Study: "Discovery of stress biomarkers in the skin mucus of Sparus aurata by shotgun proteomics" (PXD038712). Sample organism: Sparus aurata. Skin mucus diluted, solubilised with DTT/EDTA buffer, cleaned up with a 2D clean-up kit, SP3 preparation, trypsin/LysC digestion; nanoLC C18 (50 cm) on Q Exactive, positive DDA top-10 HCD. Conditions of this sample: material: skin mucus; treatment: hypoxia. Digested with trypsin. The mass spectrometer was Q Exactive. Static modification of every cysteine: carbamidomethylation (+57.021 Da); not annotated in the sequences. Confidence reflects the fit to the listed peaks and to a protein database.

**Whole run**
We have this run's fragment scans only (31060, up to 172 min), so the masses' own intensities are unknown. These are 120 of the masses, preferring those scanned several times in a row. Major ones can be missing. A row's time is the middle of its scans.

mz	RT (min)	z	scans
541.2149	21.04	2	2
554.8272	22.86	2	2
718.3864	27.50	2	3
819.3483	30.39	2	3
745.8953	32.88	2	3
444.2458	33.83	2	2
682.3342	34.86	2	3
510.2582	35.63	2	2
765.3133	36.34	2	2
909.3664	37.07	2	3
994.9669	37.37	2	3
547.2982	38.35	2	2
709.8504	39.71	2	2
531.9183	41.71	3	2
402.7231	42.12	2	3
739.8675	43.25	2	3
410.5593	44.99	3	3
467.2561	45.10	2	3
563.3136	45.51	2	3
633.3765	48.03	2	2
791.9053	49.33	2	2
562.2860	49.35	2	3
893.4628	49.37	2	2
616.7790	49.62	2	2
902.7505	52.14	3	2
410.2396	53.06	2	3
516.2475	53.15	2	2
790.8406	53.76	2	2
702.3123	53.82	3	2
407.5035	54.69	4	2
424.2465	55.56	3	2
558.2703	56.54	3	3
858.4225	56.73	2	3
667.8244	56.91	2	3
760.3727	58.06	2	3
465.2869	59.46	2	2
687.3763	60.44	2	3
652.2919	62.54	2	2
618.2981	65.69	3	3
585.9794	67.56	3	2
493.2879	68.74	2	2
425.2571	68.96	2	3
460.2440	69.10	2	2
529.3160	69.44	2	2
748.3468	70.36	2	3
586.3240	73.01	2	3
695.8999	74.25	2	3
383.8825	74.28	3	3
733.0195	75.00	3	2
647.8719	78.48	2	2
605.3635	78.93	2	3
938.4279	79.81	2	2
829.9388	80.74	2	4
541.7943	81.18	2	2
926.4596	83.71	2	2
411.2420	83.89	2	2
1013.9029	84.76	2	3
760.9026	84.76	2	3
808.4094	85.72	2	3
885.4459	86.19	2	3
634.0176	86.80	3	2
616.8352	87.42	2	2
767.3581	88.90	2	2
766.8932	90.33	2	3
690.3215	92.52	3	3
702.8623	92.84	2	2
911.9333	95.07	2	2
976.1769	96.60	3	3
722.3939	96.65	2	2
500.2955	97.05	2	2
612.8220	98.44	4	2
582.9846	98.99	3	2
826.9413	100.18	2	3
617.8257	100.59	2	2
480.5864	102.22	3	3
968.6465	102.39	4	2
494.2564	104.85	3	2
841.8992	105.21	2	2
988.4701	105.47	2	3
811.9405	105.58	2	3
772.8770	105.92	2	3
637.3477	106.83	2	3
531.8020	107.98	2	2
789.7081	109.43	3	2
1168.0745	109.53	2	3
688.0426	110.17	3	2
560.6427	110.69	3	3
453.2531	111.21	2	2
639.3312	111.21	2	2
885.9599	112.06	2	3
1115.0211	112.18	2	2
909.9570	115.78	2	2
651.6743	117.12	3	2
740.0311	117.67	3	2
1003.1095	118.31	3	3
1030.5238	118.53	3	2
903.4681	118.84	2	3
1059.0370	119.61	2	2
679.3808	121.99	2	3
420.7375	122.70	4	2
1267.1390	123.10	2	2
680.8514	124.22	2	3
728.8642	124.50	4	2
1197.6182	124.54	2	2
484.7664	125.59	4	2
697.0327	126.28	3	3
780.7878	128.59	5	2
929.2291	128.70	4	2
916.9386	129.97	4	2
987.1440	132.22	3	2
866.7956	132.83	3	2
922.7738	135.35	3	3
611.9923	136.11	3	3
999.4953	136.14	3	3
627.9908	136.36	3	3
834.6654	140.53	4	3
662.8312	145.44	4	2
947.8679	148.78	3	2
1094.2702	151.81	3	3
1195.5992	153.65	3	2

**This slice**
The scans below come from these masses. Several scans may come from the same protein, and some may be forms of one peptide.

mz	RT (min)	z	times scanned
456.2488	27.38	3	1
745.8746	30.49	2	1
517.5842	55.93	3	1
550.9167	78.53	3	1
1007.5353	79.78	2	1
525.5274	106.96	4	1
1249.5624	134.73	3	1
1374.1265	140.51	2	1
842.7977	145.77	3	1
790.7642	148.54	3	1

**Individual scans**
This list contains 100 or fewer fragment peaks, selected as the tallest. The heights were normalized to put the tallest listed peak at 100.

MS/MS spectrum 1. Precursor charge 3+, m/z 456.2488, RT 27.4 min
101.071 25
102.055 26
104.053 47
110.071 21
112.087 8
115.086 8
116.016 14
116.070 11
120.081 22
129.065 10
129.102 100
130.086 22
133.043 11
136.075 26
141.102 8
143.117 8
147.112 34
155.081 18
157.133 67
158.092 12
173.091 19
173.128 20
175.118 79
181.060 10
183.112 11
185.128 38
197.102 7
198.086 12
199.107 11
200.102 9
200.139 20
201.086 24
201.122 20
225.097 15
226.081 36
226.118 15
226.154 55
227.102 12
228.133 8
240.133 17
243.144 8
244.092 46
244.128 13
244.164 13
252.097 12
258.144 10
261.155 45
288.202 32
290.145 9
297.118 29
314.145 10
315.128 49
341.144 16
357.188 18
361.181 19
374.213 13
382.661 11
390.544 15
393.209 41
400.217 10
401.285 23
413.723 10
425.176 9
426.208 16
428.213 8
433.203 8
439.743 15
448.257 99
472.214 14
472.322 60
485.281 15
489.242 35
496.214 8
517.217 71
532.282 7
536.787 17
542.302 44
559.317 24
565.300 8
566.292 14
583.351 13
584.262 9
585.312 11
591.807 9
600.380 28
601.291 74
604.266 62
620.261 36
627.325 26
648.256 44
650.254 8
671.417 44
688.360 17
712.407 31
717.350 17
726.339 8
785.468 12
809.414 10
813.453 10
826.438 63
Top candidate: LAENLPKPAGDNK
How sure: firm
Source protein: a variant or close relative of Transcription factor BTF3 (BTF3, A0A671VZR6)
Assigned peaks:
- y1, 147.112
- y2, 261.155
- y4, 433.203
- y6, 601.291
- y8, 826.438
- y8++, 413.723
- y11++, 591.807
- y12++, 627.325
- b2, 185.128
- b4, 428.213
- y1-H2O, 129.102
- y1-NH3, 130.086
- y2-H2O, 243.144
- y2-NH3, 244.128
- y6-NH3, 584.262
- y8-NH3, 809.414
- a2, 157.133
- a4, 400.217
- immonium E, 102.055
Likely also present: RAECMLDQADR/3 at m/z 455.54, with y1 175.118, y2 290.145, b3 357.188, y3 361.181, y4 489.242, b4 517.217, y5 604.266, b5 648.256, y6 717.350

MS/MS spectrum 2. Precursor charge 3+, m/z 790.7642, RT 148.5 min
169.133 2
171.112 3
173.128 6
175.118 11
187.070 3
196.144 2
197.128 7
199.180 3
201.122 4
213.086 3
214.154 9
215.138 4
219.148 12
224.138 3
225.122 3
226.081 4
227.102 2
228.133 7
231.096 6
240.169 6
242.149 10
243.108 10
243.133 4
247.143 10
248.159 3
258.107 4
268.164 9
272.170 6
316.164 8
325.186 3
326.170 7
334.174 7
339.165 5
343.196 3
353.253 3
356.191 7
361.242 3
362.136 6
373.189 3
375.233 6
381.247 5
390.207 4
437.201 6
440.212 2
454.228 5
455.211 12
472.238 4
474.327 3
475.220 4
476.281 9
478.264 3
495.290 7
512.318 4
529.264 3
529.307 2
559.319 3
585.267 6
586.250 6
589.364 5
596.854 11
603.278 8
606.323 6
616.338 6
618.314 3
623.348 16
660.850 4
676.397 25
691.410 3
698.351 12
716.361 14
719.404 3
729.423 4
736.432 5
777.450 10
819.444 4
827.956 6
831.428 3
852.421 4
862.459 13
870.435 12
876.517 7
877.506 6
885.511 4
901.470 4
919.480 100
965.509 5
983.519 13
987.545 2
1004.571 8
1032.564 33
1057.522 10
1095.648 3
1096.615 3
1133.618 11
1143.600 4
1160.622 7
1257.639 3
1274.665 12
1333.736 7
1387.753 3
Top candidate: QLTEMLPGILNQLGADSLTSLR
How sure: firm
Source protein: Transcription factor BTF3 (BTF3, A0A671VZR6)
Assigned peaks:
- y1, 175.118
- y3, 375.233
- y4, 476.281
- y5, 589.364
- y6, 676.397
- y8, 862.459
- y9, 919.480
- y10, 1032.564
- y11, 1160.622
- y12, 1274.665
- y13, 1387.753
- y16++, 827.956
- b2, 242.149
- b3, 343.196
- b4, 472.238
- b5, 603.278
- b6, 716.361
- b8, 870.435
- b9, 983.519
- y9-H2O, 901.470
- y11-NH3, 1143.600
- y12-NH3, 1257.639
- y16-NH3++, 819.444
- b2-H2O, 224.138
- b2-NH3, 225.122
- b3-H2O, 325.186
- b3-NH3, 326.170
- b4-H2O, 454.228
- b4-NH3, 455.211
- b5-H2O, 585.267
- b5-NH3, 586.250
- b6-H2O, 698.351
- b8-H2O, 852.421
- b9-H2O, 965.509
- a2, 214.154
- internal GI, 171.112
- internal SL-CO, 173.128
- internal AD, 187.070
- internal LT-H2O, 197.128
- internal SL, 201.122
- internal TE-H2O, 213.086
- internal LT, 215.138
- internal LN, 228.133
- internal TE, 231.096
- internal NQ, 243.108
- internal LPG, 268.164
- internal LNQ, 356.191
- internal TEM, 362.136
- internal LPGI, 381.247
- internal LTEM, 475.220
- internal PGILN, 495.290
- internal PGILNQ, 623.348

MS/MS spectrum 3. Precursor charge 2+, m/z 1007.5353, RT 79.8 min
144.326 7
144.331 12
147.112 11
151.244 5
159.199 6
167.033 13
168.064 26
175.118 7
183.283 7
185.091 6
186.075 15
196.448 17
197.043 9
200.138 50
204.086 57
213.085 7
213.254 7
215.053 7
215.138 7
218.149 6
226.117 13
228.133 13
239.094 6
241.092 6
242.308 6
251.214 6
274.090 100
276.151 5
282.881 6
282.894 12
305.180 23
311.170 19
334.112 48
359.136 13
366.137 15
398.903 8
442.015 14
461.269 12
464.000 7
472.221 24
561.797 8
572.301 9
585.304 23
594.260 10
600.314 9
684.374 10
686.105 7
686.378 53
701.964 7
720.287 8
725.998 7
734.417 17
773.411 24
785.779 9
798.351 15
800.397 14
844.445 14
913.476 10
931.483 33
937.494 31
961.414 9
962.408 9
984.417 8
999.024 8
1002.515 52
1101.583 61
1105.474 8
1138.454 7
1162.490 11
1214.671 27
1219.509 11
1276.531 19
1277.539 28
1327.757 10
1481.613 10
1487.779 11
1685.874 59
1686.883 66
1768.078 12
Top candidate: (+42.01)-SAKPTCLIVASASPQGVSAK
How sure: good
Source protein: Glutamine amidotransferase-like class 1 domain-containing protein 1 (gatd1, A0A671WGE7)
Assigned peaks:
- y1, 147.112
- y2, 218.149
- y3, 305.180
- y5, 461.269
- y7, 686.378
- y8, 773.411
- y9, 844.445
- y10, 931.483
- y11, 1002.515
- y12, 1101.583
- y13, 1214.671
- y14, 1327.757
- y15, 1487.779
- y17, 1685.874
- b7, 800.397
- b8, 913.476
- y2-H2O, 200.138
- y6-NH3, 572.301
- b3-H2O, 311.170
- parent-NH3++, 999.024
- internal PTC, 359.136
- internal PTCL, 472.221
- internal PTCLI, 585.304
- internal PTCLIV, 684.374
- y17 M+1, 1686.883

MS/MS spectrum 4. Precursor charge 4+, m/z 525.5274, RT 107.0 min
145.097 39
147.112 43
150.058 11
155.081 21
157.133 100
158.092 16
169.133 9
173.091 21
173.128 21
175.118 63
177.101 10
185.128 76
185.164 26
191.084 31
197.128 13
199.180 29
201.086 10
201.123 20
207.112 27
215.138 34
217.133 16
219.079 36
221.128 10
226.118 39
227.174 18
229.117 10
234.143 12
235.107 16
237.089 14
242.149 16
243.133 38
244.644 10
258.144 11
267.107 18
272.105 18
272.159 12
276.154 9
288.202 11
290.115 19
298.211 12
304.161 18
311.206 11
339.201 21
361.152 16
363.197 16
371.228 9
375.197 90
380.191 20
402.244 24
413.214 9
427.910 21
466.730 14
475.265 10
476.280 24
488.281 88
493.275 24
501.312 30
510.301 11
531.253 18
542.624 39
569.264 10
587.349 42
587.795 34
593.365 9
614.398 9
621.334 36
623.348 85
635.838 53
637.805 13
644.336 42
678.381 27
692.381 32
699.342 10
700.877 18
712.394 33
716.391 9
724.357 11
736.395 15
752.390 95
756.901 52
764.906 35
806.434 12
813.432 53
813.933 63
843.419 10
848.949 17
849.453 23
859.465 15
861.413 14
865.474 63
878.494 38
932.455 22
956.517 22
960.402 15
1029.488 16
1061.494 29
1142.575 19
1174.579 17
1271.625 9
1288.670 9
Top candidate: IASMAPGALLLEAHREYEK
How sure: firm
Source protein: Vacuolar protein sorting-associated protein 16 homolog (VPS16, A0A671YX13)
Assigned peaks:
- y1, 147.112
- y2, 276.154
- y5, 724.357
- y6, 861.413
- y7, 932.455
- y7++, 466.730
- y8, 1061.494
- y8++, 531.253
- y9, 1174.579
- y9++, 587.795
- y10++, 644.336
- y11++, 700.877
- y12++, 736.395
- y13++, 764.906
- y14++, 813.432
- y14+++, 542.624
- y15++, 848.949
- b2, 185.128
- b3, 272.159
- b8, 699.342
- y2-H2O, 258.144
- a2, 157.133
- internal APG, 226.118
- internal GAL, 242.149
- internal ASM-H2O, 272.105
- internal ASM, 290.115
- internal ALL, 298.211
- internal PGAL, 339.201
- internal ASMA, 361.152
- y14++ M+1, 813.933
- y15++ M+1, 849.453
Likely also present: HELLQPFSVLHEK/3 at m/z 526.29, with b2 267.107, b3 380.191, y3 413.214, b4 493.275, b5 621.334, y6 712.394, y7 859.465, y8 956.517

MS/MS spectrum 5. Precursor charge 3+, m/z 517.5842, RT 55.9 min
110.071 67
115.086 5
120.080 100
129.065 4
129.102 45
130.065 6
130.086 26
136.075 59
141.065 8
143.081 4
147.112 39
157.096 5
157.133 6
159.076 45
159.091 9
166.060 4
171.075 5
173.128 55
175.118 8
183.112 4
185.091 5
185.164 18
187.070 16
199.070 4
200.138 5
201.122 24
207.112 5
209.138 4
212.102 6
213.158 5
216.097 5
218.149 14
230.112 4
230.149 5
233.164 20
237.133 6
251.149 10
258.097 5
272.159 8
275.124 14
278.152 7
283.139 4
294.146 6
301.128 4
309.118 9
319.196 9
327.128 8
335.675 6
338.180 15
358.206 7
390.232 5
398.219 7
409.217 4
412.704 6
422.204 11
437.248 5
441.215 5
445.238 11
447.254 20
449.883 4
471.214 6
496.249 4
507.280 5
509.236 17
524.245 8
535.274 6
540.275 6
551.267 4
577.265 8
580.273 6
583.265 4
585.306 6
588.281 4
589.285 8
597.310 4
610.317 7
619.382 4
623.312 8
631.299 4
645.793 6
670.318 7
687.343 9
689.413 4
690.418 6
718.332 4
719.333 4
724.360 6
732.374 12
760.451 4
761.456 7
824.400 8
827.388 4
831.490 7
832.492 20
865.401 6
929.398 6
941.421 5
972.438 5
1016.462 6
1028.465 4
Top candidate: FLHHYENYGATAK
How sure: firm
Source protein: Protein disulfide-isomerase A5 (PDIA5, A0A671XHK1)
Assigned peaks:
- y1, 147.112
- y2, 218.149
- y3, 319.196
- y4, 390.232
- y5, 447.254
- y6, 610.317
- y7, 724.360
- y9, 1016.462
- y10++, 577.265
- y11++, 645.793
- b3, 398.219
- b4, 535.274
- b7, 941.421
- b7++, 471.214
- y1-H2O, 129.102
- y1-NH3, 130.086
- y2-H2O, 200.138
- y2-NH3, 201.122
- a2, 233.164
- a4, 507.280
- internal GA, 129.065
- internal GAT-H2O, 212.102
- internal GAT, 230.112
- internal LH, 251.149
- internal HH, 275.124
- internal HY, 301.128
- internal LHHY, 551.267
- immonium H, 110.071
- immonium F, 120.080
- immonium Y, 136.075
Likely also present: DASLHVFSDASGAM(+15.99)K/3 at m/z 517.91, with b2 187.070, y2 294.146, y4 422.204, y5 509.236, b5 524.245, y6 580.273, b6 623.312, y9 929.398, b9 972.438, y10 1028.465

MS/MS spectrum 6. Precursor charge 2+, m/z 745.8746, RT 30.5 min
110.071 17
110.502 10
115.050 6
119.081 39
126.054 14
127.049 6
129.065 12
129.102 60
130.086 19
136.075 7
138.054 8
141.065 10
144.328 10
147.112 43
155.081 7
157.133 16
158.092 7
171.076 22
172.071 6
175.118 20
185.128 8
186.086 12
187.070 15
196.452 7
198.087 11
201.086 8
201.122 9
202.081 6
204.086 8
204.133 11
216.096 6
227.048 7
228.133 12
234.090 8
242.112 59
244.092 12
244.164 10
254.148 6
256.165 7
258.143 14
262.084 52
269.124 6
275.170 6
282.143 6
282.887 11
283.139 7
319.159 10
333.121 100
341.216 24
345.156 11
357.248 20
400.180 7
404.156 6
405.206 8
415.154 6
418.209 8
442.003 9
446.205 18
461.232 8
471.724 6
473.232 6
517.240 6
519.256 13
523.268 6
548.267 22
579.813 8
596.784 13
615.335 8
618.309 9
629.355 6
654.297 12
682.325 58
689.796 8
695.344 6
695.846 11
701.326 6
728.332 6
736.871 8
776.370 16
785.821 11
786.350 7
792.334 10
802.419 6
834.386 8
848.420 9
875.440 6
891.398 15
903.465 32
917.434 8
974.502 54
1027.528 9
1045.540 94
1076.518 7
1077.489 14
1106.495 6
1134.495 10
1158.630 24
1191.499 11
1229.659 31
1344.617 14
Top candidate: TCALAATCREPLK
How sure: fair
Assigned peaks:
- y1, 147.112
- y3, 357.248
- y6, 802.419
- y7, 903.465
- y8, 974.502
- y9, 1045.540
- y9++, 523.268
- y10, 1158.630
- y10++, 579.813
- y11, 1229.659
- y11++, 615.335
- y12++, 695.344
- b2, 262.084
- b3, 333.121
- b4, 446.205
- b5, 517.240
- b10, 1134.495
- y1-H2O, 129.102
- y1-NH3, 130.086
- y9-H2O, 1027.528
- a2, 234.090
- a4, 418.209
- a10, 1106.495
- parent-H2O++, 736.871
- internal ALA, 256.165
- internal CAL, 345.156
- internal AATC, 404.156

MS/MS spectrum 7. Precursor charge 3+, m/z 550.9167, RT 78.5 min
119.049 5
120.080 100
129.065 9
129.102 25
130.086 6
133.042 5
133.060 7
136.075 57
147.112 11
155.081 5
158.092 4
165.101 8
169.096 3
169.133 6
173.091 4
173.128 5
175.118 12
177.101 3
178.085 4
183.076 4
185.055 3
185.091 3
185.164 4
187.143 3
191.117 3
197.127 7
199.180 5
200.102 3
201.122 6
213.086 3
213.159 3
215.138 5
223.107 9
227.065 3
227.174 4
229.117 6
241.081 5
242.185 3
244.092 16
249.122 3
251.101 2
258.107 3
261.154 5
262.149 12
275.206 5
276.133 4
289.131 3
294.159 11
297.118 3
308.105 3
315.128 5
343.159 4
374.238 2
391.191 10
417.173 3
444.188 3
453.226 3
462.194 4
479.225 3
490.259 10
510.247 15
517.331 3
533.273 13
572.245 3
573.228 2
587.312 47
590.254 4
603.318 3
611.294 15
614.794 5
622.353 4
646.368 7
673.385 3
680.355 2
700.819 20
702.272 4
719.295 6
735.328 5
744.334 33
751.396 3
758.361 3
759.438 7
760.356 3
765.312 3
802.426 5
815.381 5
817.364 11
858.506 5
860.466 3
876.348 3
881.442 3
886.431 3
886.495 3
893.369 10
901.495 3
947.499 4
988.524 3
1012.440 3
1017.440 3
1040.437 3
Top candidate: YSGDRGEAGFTGFMR
How sure: firm
Source protein: Protein disulfide-isomerase A5 (PDIA5, A0A671XHK1)
Assigned peaks:
- y1, 175.118
- y3, 453.226
- y4, 510.247
- y5, 611.294
- y6, 758.361
- y7, 815.381
- y11++, 614.794
- y13++, 700.819
- y14++, 744.334
- b2, 251.101
- b7, 765.312
- b9, 893.369
- b10, 1040.437
- y1-NH3, 158.092
- y2-NH3, 289.131
- y14-H2O++, 735.328
- b9-NH3, 876.348
- a2, 223.107
- a10, 1012.440
- internal FT, 249.122
- internal GEA, 258.107
- internal GEAG, 315.128
- immonium F, 120.080
- immonium Y, 136.075
Likely also present: GAFCDDDRITVSDVEEIKK/4 at m/z 550.02, with b2 129.065, y1 147.112, y2 275.206, b3 276.133, y4 517.331, y7 860.466, y8 947.499

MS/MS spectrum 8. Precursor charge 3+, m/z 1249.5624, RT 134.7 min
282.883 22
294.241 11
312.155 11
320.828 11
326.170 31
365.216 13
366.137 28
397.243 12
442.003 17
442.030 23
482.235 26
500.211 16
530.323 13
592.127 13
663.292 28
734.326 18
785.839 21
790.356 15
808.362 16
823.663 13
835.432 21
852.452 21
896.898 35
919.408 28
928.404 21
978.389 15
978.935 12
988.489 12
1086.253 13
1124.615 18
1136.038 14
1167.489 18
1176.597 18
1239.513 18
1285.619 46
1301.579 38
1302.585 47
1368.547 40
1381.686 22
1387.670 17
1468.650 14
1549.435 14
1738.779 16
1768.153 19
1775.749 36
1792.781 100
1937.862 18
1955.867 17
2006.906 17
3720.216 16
Top candidate: QAADGKAPIATVEEEDDDVPDLVENFDEASKDEAN
How sure: good
Source protein: Transcription factor BTF3 (BTF3, A0A671VZR6)
Assigned peaks:
- y6, 663.292
- y7, 734.326
- y9, 978.389
- y11, 1239.513
- y12, 1368.547
- y16, 1792.781
- y16++, 896.898
- y18, 2006.906
- y32++, 1738.779
- b9, 852.452
- b14, 1381.686
- b18++, 928.404
- y16-NH3, 1775.749
- b9-NH3, 835.432
- b18-H2O++, 919.408
- b19-NH3, 1937.862
- b25-H2O++, 1302.585
- internal DVP, 312.155
- internal PDL, 326.170

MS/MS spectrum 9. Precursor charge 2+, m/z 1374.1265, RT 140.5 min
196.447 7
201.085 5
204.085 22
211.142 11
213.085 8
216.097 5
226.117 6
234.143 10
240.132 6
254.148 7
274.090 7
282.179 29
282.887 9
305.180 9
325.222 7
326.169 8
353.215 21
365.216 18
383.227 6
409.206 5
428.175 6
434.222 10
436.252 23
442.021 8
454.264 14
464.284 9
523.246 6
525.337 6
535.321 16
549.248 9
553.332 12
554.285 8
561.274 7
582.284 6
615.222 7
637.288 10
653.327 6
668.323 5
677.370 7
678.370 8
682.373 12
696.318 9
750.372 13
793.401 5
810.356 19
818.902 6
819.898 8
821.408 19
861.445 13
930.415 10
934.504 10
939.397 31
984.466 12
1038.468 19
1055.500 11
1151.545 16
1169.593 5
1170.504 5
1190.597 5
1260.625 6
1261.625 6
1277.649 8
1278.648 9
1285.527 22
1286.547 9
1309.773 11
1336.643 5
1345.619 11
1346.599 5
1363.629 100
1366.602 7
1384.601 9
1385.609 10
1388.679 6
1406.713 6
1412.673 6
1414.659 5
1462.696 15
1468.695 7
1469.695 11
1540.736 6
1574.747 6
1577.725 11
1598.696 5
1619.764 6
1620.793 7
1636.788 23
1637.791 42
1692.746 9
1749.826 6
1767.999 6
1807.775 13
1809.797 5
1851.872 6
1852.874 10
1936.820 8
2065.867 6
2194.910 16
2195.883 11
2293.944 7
Top candidate: APIATVEEEDDDVPDLVENFDEASK
How sure: firm
Source protein: Transcription factor BTF3 (BTF3, A0A671VZR6)
Assigned peaks:
- y2, 234.143
- y3, 305.180
- y4, 434.222
- y5, 549.248
- y6, 696.318
- y7, 810.356
- y8, 939.397
- y9, 1038.468
- y10, 1151.545
- y12, 1363.629
- y13, 1462.696
- y14, 1577.725
- y15, 1692.746
- y16, 1807.775
- y17, 1936.820
- y18, 2065.867
- y19, 2194.910
- b3, 282.179
- b4, 353.215
- b5, 454.264
- b6, 553.332
- b7, 682.373
- b11, 1170.504
- b12, 1285.527
- b13, 1384.601
- y12-H2O, 1345.619
- y12-NH3, 1346.599
- b5-H2O, 436.252
- b6-H2O, 535.321
- b8-H2O, 793.401
- b13-H2O, 1366.602
- a4, 325.222
- a6, 525.337
- internal EA, 201.085
- internal PI, 211.142
- internal PD, 213.085
- internal PDL, 326.169
- internal PIAT, 383.227
- internal PDLVEN, 668.323
- b13 M+1, 1385.609

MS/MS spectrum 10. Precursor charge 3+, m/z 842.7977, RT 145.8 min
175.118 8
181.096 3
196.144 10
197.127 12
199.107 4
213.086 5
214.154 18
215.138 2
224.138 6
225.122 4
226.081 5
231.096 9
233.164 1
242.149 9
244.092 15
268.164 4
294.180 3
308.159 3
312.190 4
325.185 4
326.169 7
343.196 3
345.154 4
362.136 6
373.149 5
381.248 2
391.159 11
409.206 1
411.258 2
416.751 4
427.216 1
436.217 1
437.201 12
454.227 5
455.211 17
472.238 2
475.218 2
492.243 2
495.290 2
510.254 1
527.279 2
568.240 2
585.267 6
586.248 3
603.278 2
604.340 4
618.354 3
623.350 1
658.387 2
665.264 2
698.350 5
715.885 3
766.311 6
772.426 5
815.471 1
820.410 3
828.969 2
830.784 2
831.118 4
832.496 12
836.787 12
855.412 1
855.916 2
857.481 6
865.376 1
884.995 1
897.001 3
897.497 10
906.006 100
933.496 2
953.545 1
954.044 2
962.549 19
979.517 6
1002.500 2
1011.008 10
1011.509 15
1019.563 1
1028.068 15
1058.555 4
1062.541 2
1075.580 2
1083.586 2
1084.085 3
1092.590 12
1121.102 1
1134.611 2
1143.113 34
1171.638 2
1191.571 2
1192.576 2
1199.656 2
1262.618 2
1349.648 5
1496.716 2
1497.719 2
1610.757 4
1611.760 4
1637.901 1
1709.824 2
Compared with scan 2, this peptide measures about 156.10 Da heavier. The peaks in common include that scan's b2, b3, b4, b5 and y1. Moved by the same mass, divided by the ion's charge: that scan's y6 to 832.496 (y7 here), y9 to 1075.580 (y10 here), y16++ to 906.006 (y17++ here).
Top candidate: QLTEMLPGILNQLGADSLTSLRR
How sure: firm
Source protein: Transcription factor BTF3 (BTF3, A0A671VZR6)
Assigned peaks:
- y1, 175.118
- y7, 832.496
- y7++, 416.751
- y10, 1075.580
- y13++, 715.885
- y14++, 772.426
- y15++, 828.969
- y16++, 857.481
- y17++, 906.006
- y18++, 962.549
- y19++, 1028.068
- y20++, 1092.590
- y21++, 1143.113
- y22++, 1199.656
- b2, 242.149
- b3, 343.196
- b4, 472.238
- b5, 603.278
- y7-NH3, 815.471
- y10-NH3, 1058.555
- y11-NH3, 1171.638
- y17-H2O++, 897.001
- y17-NH3++, 897.497
- y18-H2O++, 953.545
- y19-NH3++, 1019.563
- y20-H2O++, 1083.586
- y20-NH3++, 1084.085
- b2-H2O, 224.138
- b2-NH3, 225.122
- b3-H2O, 325.185
- b3-NH3, 326.169
- b4-H2O, 454.227
- b4-NH3, 455.211
- b5-H2O, 585.267
- b5-NH3, 586.248
- b6-H2O, 698.350
- a2, 214.154
- parent-H2O+++, 836.787
- internal LT-H2O, 197.127
- internal TE-H2O, 213.086
- internal LT, 215.138
- internal TE, 231.096
- internal GAD, 244.092
- internal LPG, 268.164
- internal TEM, 362.136
- internal LPGI, 381.248
- internal LTEM, 475.218
- internal PGILN, 495.290
- internal PGILNQ, 623.350
- y18-H2O++ M+1, 954.044

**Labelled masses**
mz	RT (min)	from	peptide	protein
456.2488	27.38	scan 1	LAENLPKPAGDNK	a variant or close relative of BTF3
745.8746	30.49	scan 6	TCALAATCREPLK (uncertain)	-
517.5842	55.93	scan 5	FLHHYENYGATAK	PDIA5
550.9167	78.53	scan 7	YSGDRGEAGFTGFMR	PDIA5
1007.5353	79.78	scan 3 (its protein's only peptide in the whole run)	(+42.01)-SAKPTCLIVASASPQGVSAK	gatd1 (rests on one peptide)
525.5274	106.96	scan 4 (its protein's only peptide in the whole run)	IASMAPGALLLEAHREYEK	VPS16 (rests on one peptide)
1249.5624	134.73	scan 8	QAADGKAPIATVEEEDDDVPDLVENFDEASKDEAN	BTF3
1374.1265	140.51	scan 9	APIATVEEEDDDVPDLVENFDEASK	BTF3
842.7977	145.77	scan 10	QLTEMLPGILNQLGADSLTSLRR	BTF3
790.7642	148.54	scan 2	QLTEMLPGILNQLGADSLTSLR	BTF3

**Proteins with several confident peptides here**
- Scans 1, 2, 8, 9 and 10: 5 peptides of Transcription factor BTF3 (BTF3, A0A671VZR6) or of its close relatives.
- Scans 5 and 7: 2 peptides of Protein disulfide-isomerase A5 (PDIA5, A0A671XHK1). These scans cover residues 271-283 and 522-536 of its 553 residues.